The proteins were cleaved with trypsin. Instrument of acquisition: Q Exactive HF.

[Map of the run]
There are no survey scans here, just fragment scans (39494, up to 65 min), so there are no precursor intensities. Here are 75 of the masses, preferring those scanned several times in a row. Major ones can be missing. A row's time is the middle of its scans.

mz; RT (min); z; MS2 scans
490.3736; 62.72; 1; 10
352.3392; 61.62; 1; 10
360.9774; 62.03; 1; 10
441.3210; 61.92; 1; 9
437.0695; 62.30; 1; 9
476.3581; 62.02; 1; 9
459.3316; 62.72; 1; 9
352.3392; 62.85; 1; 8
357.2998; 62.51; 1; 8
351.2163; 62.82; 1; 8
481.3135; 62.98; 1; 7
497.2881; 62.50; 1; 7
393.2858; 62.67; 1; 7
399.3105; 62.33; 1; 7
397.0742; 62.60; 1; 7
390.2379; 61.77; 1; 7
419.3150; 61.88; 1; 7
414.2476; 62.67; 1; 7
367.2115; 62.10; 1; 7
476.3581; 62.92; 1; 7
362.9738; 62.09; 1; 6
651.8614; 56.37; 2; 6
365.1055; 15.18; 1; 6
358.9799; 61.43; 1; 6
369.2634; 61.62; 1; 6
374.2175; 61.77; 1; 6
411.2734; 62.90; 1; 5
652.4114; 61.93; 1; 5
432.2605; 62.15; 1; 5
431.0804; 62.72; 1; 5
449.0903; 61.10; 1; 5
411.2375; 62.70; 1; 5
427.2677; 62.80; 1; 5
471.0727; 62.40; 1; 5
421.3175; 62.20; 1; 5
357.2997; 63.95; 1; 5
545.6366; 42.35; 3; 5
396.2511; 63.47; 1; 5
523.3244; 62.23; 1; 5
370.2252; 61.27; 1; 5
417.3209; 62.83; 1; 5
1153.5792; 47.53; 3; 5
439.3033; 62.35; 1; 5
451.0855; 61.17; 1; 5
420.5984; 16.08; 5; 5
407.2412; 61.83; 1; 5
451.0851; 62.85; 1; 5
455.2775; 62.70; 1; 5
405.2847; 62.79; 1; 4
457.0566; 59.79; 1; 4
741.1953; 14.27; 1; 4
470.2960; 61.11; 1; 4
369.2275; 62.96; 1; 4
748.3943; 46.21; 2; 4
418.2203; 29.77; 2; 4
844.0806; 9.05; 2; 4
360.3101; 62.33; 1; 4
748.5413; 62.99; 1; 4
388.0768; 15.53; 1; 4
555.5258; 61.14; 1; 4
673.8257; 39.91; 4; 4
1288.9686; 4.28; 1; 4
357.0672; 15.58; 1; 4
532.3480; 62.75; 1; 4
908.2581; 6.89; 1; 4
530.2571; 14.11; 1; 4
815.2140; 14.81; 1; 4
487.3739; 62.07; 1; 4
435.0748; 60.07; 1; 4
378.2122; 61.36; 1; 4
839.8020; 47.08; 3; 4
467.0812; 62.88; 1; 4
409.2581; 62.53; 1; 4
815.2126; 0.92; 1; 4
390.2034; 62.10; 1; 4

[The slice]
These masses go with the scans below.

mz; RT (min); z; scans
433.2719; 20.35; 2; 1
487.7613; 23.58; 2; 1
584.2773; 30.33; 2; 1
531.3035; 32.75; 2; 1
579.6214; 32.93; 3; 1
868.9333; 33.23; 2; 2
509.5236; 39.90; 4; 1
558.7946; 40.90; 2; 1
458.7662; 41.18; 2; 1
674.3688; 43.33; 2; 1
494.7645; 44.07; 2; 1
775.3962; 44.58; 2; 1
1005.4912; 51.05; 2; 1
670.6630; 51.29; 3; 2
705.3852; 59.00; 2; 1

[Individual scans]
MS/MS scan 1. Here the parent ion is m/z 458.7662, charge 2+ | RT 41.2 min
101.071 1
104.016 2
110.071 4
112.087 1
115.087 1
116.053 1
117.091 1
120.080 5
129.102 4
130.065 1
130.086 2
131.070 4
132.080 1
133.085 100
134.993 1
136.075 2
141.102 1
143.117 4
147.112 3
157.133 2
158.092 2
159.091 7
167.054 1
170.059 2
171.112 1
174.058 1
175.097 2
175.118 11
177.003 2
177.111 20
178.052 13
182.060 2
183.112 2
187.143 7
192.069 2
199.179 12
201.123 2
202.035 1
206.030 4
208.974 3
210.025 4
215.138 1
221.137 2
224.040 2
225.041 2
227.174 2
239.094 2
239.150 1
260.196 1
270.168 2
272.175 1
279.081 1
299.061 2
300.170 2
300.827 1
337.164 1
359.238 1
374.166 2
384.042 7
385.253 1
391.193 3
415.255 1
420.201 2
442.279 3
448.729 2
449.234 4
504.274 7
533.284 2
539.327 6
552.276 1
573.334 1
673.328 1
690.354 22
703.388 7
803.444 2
Interpretation: IIWLSER (95%)
Explained peaks:
112.087: immonium R-NH3
158.092: y1-NH3
159.091: immonium W
175.118: y1
199.179: a2
227.174: b2
337.164: y5-NH3++
374.166: y3-NH3
391.193: y3
504.274: y4
673.328: y5-NH3
690.354: y5
803.444: y6

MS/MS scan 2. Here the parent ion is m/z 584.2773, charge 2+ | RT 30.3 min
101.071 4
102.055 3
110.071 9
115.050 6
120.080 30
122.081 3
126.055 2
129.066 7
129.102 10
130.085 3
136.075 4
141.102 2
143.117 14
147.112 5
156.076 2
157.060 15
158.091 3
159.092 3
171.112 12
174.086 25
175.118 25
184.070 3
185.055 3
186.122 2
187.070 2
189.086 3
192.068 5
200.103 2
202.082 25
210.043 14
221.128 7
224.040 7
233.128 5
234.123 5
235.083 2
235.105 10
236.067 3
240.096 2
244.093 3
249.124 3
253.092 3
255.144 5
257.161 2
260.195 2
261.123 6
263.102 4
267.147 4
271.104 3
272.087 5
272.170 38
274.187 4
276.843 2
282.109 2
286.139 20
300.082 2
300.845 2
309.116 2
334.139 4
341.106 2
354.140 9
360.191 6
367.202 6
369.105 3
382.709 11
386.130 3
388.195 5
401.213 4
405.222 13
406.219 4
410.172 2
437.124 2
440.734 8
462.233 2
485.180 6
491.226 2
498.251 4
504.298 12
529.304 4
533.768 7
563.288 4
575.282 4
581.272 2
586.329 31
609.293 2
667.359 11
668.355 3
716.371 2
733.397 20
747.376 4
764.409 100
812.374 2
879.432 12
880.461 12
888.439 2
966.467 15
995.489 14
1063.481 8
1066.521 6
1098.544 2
Interpretation: NSSDPYVMVR (99%)
Explained peaks:
136.075: immonium Y
158.091: y1-NH3
174.086: a2
175.118: y1
184.070: b2-H2O
185.055: b2-NH3
202.082: b2
257.161: y2-NH3
261.123: a3
271.104: b3-H2O
272.087: b3-NH3
274.187: y2
360.191: int. PYV
382.709: y6++
386.130: b4-H2O
388.195: y3-NH3
405.222: y3
504.298: y4
667.359: y5
747.376: y6-NH3
764.409: y6
879.432: y7
966.467: y8
Probable second peptide in the scan: VADFFGKEPR (2+), giving b2 171.112, y2 272.170, b3 286.139, y3 401.213, y4 529.304, y5 586.329, y6 733.397, y7 880.461, y8 995.489, y9 1066.521

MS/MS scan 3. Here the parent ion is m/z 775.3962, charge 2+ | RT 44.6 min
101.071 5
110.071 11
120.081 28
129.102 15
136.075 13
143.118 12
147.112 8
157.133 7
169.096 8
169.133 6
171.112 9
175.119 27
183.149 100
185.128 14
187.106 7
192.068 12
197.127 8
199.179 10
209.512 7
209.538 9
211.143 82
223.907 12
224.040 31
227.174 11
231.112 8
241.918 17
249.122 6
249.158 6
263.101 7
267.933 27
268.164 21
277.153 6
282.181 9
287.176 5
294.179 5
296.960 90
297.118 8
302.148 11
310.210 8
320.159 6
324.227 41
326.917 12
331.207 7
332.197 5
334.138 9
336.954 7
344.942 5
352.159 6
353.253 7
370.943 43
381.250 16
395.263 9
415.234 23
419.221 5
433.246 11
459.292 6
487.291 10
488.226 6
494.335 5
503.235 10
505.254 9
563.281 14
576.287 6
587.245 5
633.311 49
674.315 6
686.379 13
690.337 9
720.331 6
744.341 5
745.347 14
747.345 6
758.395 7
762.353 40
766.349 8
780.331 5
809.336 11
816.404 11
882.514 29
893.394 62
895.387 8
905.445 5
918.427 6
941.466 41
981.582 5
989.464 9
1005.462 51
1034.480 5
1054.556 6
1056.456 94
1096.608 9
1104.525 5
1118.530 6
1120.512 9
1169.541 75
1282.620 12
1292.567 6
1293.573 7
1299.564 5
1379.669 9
Interpretation: VAPILYMEGAC[+71.0371]GVR (90%)
Explained peaks:
136.075: immonium Y
143.118: a2
171.112: b2
175.119: y1
268.164: b3
282.181: int. API
324.227: int. PIL
331.207: y3
353.253: a4
381.250: b4
395.263: int. APIL
487.291: int. PILY
488.226: y4-NH3
494.335: b5
505.254: y4
576.287: y5
633.311: y6
690.337: y12++
744.341: y7-H2O
762.353: y7
893.394: y8
1056.456: y9
1169.541: y10
1282.620: y11
1379.669: y12

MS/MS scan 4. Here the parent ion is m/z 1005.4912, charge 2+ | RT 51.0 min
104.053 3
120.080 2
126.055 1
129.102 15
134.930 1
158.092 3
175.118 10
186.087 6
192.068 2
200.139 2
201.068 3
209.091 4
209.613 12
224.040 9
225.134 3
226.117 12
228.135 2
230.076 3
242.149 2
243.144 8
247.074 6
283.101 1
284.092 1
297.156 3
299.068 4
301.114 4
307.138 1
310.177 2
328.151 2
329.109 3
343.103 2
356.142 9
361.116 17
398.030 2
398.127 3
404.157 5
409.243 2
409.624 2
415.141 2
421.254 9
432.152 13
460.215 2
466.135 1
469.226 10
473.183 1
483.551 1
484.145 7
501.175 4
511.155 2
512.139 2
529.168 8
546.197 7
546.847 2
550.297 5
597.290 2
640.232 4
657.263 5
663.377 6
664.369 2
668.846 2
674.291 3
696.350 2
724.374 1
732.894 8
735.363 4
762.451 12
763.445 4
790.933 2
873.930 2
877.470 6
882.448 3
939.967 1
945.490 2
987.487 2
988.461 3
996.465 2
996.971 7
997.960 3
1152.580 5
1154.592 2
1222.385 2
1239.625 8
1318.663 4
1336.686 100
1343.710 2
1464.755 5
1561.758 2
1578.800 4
Interpretation: MDNANKPSFQDVLEFVR (99%)
Explained peaks:
104.053: immonium M
120.080: immonium F
158.092: y1-NH3
175.118: y1
186.087: int. NA
230.076: int. DN
243.144: int. NK
247.074: b2
301.114: int. DNA
343.103: b3-H2O
361.116: b3
404.157: a4
421.254: y3
432.152: b4
460.215: int. PSFQ
529.168: b5-NH3
546.197: b5
550.297: y4
657.263: b6-NH3
663.377: y5
668.846: y11++
674.291: b6
724.374: y12-NH3++
732.894: y12++
762.451: y6
873.930: y15-NH3++
877.470: y7
882.448: y15++
939.967: y16++
996.971: prec-NH3++
1239.625: y10
1318.663: y11-H2O
1336.686: y11

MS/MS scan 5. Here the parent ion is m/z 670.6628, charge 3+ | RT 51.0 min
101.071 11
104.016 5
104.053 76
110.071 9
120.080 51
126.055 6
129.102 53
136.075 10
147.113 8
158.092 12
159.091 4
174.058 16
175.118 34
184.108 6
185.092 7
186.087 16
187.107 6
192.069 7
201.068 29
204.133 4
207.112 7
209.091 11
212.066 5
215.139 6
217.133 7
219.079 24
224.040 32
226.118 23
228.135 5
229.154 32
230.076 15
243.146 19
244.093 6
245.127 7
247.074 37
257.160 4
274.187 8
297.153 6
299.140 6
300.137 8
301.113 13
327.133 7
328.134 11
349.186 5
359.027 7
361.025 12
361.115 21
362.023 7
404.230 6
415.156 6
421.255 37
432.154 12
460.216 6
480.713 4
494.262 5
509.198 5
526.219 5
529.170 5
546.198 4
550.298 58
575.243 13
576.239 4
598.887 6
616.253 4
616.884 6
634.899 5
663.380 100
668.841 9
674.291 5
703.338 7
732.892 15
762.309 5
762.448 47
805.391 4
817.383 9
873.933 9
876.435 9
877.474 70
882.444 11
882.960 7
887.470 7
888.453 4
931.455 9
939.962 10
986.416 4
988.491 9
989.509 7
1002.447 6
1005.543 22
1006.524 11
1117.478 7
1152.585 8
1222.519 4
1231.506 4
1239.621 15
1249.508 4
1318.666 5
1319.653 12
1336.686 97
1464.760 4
Same neutral mass as scan 4, at another charge and at about the same time. Shared peaks include that scan's y6, y7, y10, y11, y11++, y12++, y15++ and y16++.
Interpretation: MDNANKPSFQDVLEFVR (99%)
Explained peaks:
101.071: immonium Q
104.053: immonium M
120.080: immonium F
158.092: y1-NH3
175.118: y1
185.092: int. PS
186.087: int. NA
219.079: a2
230.076: int. DN
243.146: int. NK
244.093: int. QD
247.074: b2
257.160: y2-NH3
274.187: y2
301.113: int. DNA
361.115: b3
404.230: y3-NH3
415.156: int. DNAN
421.255: y3
432.154: b4
460.216: int. PSFQ
494.262: y8-H2O++
529.170: b5-NH3
546.198: b5
550.298: y4
575.243: int. PSFQD
616.253: b11-NH3++
663.380: y5
668.841: y11++
674.291: b6
732.892: y12++
762.448: y6
873.933: y15-NH3++
877.474: y7
882.444: y15++
931.455: y16-NH3++
939.962: y16++
988.491: y8-NH3
1005.543: y8
1152.585: y9
1231.506: b11-NH3
1239.621: y10
1318.666: y11-H2O
1319.653: y11-NH3
1336.686: y11
1464.760: y12

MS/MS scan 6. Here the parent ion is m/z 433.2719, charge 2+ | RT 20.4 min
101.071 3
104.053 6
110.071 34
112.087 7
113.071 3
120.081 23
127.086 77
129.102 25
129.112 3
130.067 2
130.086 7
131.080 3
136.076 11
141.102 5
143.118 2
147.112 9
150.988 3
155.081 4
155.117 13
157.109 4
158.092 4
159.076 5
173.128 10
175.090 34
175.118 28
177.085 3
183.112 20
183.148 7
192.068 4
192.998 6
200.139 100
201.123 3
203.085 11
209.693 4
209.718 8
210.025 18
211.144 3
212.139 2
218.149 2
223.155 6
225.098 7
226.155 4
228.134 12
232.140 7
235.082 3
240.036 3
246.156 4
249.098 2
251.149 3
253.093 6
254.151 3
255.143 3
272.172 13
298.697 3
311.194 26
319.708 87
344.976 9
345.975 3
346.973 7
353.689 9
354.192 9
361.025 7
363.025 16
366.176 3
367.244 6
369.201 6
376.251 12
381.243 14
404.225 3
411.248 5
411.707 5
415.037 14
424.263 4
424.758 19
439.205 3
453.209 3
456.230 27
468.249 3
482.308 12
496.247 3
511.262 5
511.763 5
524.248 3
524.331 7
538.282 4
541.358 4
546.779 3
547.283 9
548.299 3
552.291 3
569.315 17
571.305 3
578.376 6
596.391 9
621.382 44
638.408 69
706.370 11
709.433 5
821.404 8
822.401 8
Interpretation: NLPIRPR (95%)
Explained peaks:
112.087: immonium R-NH3
129.112: immonium R
157.109: y1-H2O
158.092: y1-NH3
175.118: y1
200.139: a2
228.134: b2
255.143: y2-NH3
272.172: y2
311.194: y5-NH3++
319.708: y5++
367.244: int. PIR
376.251: y6++
411.248: y3-NH3
424.263: prec-H2O++
424.758: prec-NH3++
524.331: y4-NH3
541.358: y4
621.382: y5-NH3
638.408: y5
Probable second peptide in the scan: AMASIDHISHGR (3+), giving b2 203.085, y2 232.140, y3 369.201, y4 456.230, y5 569.315, y6 706.370, y7 821.404

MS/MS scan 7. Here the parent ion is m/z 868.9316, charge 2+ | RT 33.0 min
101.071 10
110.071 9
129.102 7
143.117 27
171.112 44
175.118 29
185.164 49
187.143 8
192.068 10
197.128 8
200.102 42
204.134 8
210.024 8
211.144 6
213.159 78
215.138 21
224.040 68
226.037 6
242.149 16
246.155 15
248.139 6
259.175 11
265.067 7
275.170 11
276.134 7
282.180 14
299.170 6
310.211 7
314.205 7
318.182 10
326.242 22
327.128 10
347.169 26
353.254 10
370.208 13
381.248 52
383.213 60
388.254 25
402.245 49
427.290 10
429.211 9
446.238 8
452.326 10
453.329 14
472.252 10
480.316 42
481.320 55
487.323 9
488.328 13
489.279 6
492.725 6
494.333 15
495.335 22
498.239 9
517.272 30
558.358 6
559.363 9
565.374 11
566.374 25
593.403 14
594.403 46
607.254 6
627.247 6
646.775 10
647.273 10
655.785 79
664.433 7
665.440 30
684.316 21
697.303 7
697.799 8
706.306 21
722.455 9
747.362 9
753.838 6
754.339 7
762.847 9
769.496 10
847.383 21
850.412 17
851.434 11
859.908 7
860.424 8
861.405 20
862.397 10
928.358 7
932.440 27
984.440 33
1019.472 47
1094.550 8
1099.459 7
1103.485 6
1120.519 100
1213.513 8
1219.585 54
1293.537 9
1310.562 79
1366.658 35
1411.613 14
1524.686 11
Interpretation: LVLTPNDHYWDHAR (99%)
Explained peaks:
110.071: immonium H
175.118: y1
185.164: a2
213.159: b2
246.155: y2
314.205: int. VLT
326.242: b3
327.128: int. PND
383.213: y3
427.290: b4
492.725: y7++
498.239: y4
607.254: y9++
627.247: int. PNDHY
646.775: y10-H2O++
647.273: y10-NH3++
655.785: y10++
684.316: y5
697.303: y11-H2O++
697.799: y11-NH3++
706.306: y11++
753.838: y12-H2O++
754.339: y12-NH3++
762.847: y12++
847.383: y6
984.440: y7
1099.459: y8
1213.513: y9
1293.537: y10-NH3
1310.562: y10
1411.613: y11
1524.686: y12

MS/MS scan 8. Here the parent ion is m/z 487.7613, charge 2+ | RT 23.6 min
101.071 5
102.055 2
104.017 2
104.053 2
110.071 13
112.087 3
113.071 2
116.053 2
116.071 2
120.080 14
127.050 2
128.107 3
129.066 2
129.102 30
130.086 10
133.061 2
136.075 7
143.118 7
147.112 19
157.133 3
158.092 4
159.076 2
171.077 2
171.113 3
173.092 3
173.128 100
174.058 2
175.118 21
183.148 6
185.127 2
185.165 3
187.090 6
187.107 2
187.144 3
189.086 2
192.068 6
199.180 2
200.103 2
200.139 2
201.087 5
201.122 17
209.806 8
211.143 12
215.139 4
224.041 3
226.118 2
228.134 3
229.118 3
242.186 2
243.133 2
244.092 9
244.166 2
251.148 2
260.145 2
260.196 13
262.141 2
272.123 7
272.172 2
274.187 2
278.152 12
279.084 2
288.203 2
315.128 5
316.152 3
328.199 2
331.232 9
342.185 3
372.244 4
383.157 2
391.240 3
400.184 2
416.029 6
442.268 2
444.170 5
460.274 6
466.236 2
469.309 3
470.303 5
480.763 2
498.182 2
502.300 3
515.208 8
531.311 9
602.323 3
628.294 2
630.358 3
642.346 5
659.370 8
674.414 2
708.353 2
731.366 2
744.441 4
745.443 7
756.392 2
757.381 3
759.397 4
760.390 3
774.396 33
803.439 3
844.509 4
Interpretation: SLDQAEAIK (99%)
Explained peaks:
101.071: immonium Q
102.055: immonium E
129.102: y1-H2O
130.086: y1-NH3
147.112: y1
173.128: a2
201.122: b2
242.186: y2-H2O
260.196: y2
272.123: int. AEA
315.128: int. DQA
316.152: b3
331.232: y3
442.268: y4-H2O
444.170: int. DQAE
460.274: y4
531.311: y5
642.346: y6-NH3
659.370: y6
756.392: y7-H2O
774.396: y7

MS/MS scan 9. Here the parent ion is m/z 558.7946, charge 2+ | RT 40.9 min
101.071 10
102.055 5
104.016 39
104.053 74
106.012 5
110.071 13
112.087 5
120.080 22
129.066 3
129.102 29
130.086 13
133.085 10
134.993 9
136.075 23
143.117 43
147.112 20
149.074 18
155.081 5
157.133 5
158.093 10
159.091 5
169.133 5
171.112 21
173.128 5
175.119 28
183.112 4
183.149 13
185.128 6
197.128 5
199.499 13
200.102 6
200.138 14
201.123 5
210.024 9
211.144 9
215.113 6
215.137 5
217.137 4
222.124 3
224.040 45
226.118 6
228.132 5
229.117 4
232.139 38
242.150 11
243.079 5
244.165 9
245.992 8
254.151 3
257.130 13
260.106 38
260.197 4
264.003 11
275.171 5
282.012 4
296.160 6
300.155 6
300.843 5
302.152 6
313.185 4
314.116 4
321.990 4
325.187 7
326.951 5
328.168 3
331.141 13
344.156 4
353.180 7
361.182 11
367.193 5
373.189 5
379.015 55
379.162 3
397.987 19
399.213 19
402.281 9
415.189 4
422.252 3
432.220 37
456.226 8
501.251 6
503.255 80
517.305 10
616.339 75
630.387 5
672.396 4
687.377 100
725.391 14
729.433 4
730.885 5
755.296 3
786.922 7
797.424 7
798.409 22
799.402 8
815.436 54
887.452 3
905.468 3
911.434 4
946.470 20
Interpretation: GLMQALAAEGR (99%)
Explained peaks:
101.071: immonium Q
102.055: immonium E
104.053: immonium M
112.087: immonium R-NH3
143.117: a2
157.133: int. AL-CO
158.093: y1-NH3
171.112: b2
175.119: y1
185.128: int. AL
200.102: int. QA
215.113: y2-NH3
232.139: y2
260.106: int. MQ
302.152: b3
313.185: int. QAL
331.141: int. MQA
344.156: y3-NH3
361.182: y3
373.189: int. LMQ
399.213: y8-H2O++
415.189: y4-NH3
432.220: y4
501.251: b5
503.255: y5
616.339: y6
687.377: y7
797.424: y8-H2O
798.409: y8-NH3
815.436: y8
946.470: y9

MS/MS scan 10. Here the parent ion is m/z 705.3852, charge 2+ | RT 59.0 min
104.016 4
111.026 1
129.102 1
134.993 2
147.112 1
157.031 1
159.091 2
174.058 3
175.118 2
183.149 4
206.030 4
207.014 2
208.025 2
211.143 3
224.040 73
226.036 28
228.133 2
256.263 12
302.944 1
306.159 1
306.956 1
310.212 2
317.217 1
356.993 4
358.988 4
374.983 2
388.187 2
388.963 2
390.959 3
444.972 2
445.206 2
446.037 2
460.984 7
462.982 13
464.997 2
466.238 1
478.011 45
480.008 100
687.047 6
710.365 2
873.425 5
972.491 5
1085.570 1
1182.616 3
Interpretation: LNPIVYMISGFR (90%)
Explained peaks:
175.118: y1
228.133: b2
466.238: y4
710.365: y6
873.425: y7
972.491: y8
1085.570: y9
1182.616: y10

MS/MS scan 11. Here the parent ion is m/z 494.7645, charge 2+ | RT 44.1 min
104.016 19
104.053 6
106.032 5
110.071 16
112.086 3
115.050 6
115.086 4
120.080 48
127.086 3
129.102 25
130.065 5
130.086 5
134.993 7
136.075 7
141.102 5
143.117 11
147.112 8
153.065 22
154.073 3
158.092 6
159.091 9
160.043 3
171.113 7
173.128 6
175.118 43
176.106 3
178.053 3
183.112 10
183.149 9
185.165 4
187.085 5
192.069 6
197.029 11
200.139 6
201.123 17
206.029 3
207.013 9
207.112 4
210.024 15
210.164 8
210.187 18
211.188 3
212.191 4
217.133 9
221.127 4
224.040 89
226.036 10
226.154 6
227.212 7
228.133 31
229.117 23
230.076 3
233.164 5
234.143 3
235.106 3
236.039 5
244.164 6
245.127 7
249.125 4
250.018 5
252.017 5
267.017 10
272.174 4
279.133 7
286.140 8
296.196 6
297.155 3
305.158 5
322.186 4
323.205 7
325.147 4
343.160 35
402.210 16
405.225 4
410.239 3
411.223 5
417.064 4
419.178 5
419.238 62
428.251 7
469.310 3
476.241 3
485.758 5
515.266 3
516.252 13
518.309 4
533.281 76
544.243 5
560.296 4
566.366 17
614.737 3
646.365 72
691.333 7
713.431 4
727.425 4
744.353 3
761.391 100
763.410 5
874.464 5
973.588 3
Interpretation: GGLDINPFR (99%)
Explained peaks:
112.086: immonium R-NH3
115.050: b2
120.080: immonium F
143.117: int. GL-CO
158.092: y1-NH3
171.113: int. GL
175.118: y1
200.139: a3
201.123: int. LD-CO
217.133: int. PF-CO
228.133: b3
229.117: int. LD
245.127: int. PF
286.140: int. GLD
305.158: y2-NH3
322.186: y2
325.147: b4-H2O
343.160: b4
402.210: y3-NH3
419.238: y3
485.758: prec-H2O++
516.252: y4-NH3
533.281: y4
646.365: y5
761.391: y6

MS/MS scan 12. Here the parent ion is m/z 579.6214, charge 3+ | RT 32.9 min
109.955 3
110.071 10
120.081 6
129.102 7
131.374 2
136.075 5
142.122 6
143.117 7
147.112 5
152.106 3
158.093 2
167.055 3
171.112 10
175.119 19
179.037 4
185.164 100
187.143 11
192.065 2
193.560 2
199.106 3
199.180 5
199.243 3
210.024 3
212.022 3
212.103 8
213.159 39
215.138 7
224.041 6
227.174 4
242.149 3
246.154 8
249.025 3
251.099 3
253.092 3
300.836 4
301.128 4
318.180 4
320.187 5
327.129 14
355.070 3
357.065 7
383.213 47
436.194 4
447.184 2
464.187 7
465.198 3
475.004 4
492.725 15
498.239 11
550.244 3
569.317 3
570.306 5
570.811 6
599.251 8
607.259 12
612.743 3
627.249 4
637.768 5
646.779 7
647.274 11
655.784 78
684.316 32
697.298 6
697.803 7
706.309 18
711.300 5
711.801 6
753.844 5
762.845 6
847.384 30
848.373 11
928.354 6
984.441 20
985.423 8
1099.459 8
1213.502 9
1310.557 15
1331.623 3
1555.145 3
The same neutral mass as scan 7, at another charge and at about the same time. Shared peaks include that scan's y7++, y8, y9, y9++, y10, y10++, y11++ and y12++.
Interpretation: LVLTPNDHYWDHAR (99%)
Explained peaks:
110.071: immonium H
136.075: immonium Y
158.093: y1-NH3
171.112: int. TP-CO
175.119: y1
185.164: a2
187.143: int. LT-CO
199.106: int. TP
212.103: int. PN
213.159: b2
215.138: int. LT
246.154: y2
253.092: int. DH
301.128: int. HY
327.129: int. PND
383.213: y3
464.187: int. PNDH
492.725: y7++
498.239: y4
550.244: y8++
607.259: y9++
627.249: int. PNDHY
646.779: y10-H2O++
647.274: y10-NH3++
655.784: y10++
684.316: y5
697.298: y11-H2O++
697.803: y11-NH3++
706.309: y11++
753.844: y12-H2O++
762.845: y12++
847.384: y6
984.441: y7
1099.459: y8
1213.502: y9
1310.557: y10

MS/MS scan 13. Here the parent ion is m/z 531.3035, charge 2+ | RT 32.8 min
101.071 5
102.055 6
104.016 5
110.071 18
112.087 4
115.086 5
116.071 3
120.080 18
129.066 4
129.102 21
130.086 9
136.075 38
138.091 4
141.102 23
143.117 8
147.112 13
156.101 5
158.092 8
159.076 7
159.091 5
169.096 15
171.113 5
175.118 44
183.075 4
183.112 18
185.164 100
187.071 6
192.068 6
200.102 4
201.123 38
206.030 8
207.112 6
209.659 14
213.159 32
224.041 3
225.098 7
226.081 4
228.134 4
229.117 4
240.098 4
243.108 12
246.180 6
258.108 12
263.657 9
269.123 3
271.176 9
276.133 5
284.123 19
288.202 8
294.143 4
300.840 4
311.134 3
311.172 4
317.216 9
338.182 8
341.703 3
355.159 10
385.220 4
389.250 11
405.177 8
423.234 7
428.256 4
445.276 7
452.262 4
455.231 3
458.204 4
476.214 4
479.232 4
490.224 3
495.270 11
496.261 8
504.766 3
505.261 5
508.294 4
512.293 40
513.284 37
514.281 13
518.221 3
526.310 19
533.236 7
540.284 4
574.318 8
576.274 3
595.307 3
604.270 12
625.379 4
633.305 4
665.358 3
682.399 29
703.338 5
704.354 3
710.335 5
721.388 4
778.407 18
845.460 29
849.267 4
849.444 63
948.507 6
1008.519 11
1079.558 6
Interpretation: LVAGFEQAVK (99%)
Explained peaks:
101.071: immonium Q
102.055: immonium E
120.080: immonium F
129.102: y1-H2O
130.086: y1-NH3
147.112: y1
185.164: a2
213.159: b2
228.134: int. VAG
246.180: y2
276.133: int. AGF
317.216: y3
405.177: int. FEQ
445.276: y4
476.214: int. FEQA
574.318: y5
704.354: y6-NH3
721.388: y6
778.407: y7
849.444: y8
948.507: y9
Probable second peptide in the scan: EVPADAYYGVHTLR (3+), giving y1 175.118, b2 229.117, y2 288.202, y3 389.250, y4 526.310, y5 625.379, y6 682.399, y7 845.460, y8 1008.519, y9 1079.558

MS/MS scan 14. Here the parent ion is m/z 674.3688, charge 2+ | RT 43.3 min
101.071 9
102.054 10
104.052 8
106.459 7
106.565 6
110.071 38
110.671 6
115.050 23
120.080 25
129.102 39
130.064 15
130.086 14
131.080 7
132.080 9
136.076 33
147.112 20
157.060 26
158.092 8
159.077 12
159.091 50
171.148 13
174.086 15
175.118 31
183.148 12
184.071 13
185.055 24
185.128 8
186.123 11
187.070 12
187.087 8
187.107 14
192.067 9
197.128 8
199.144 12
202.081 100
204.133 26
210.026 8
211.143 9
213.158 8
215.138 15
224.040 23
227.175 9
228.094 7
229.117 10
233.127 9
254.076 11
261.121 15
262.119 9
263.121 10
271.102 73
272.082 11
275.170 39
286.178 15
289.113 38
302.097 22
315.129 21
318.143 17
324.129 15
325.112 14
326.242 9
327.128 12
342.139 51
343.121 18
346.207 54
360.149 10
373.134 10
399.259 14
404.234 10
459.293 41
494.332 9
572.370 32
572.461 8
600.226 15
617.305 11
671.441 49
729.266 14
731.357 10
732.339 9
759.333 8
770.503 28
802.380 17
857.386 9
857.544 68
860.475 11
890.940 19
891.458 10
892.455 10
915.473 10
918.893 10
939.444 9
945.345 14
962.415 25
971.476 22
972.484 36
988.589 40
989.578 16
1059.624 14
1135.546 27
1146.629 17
Interpretation: SNSAMSVVILAAGK (99%)
Explained peaks:
104.052: immonium M
129.102: y1-H2O
130.086: y1-NH3
131.080: int. SA-CO
147.112: y1
159.077: int. SA
171.148: int. VV-CO
174.086: a2
184.071: b2-H2O
185.055: b2-NH3
185.128: int. LA
186.123: y2-H2O
187.107: y2-NH3
199.144: int. VV
202.081: b2
204.133: y2
213.158: int. VI
227.175: int. IL
261.121: a3
271.102: b3-H2O
275.170: y3
289.113: b3
326.242: int. VIL
342.139: b4-H2O
343.121: b4-NH3
346.207: y4
360.149: b4
399.259: int. SVVI
459.293: y5
572.370: y6
671.441: y7
759.333: b8-NH3
770.503: y8
857.544: y9
988.589: y10
1059.624: y11

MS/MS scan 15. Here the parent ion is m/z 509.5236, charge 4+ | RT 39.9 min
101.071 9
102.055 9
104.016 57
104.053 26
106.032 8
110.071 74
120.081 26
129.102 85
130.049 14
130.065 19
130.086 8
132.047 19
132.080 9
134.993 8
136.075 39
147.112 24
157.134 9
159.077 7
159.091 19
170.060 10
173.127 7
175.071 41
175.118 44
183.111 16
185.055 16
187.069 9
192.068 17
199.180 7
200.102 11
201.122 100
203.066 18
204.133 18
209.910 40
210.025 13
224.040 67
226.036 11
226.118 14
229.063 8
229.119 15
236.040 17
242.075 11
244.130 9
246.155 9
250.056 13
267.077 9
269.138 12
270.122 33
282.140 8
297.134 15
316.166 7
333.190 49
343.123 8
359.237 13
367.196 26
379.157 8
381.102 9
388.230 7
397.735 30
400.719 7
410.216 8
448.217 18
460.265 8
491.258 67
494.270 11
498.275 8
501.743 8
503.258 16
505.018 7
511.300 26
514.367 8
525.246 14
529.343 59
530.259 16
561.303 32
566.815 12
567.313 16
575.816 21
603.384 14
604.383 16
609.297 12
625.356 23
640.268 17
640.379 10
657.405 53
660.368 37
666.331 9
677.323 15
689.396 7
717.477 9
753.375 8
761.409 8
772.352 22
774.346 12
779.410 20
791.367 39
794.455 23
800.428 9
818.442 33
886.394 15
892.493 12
Interpretation: QWLDDKVEGAVHQGIIAR (99%)
Explained peaks:
101.071: a1
102.055: immonium E
110.071: immonium H
159.091: immonium W
175.118: y1
246.155: y2
297.134: b2-H2O
359.237: y3
397.735: y7++
410.216: b3-H2O
498.275: y14+++
505.018: prec-H2O++++
511.300: y10++
525.246: b4-H2O
529.343: y5
566.815: y11-H2O++
567.313: y11-NH3++
575.816: y11++
625.356: y12++
640.268: b5-H2O
640.379: y6-NH3
657.405: y6
689.396: y13++
794.455: y7
Probable second peptide in the scan: DLNFYYGK (2+), giving y1 147.112, y2 204.133, b2 229.119, y3 367.196, y4 530.259, y5 677.323, y6 791.367

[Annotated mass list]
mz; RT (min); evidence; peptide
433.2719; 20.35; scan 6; NLPIRPR
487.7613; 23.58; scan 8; SLDQAEAIK
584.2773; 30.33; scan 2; NSSDPYVMVR
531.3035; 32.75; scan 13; LVAGFEQAVK
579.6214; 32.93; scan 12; LVLTPNDHYWDHAR
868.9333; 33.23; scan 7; LVLTPNDHYWDHAR
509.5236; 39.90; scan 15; QWLDDKVEGAVHQGIIAR
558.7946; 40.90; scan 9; GLMQALAAEGR
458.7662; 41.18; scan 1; IIWLSER
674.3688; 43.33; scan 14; SNSAMSVVILAAGK
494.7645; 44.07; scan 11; GGLDINPFR
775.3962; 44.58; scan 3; VAPILYMEGAC[+71.0371]GVR
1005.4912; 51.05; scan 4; MDNANKPSFQDVLEFVR
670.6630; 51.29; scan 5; MDNANKPSFQDVLEFVR
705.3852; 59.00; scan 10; LNPIVYMISGFR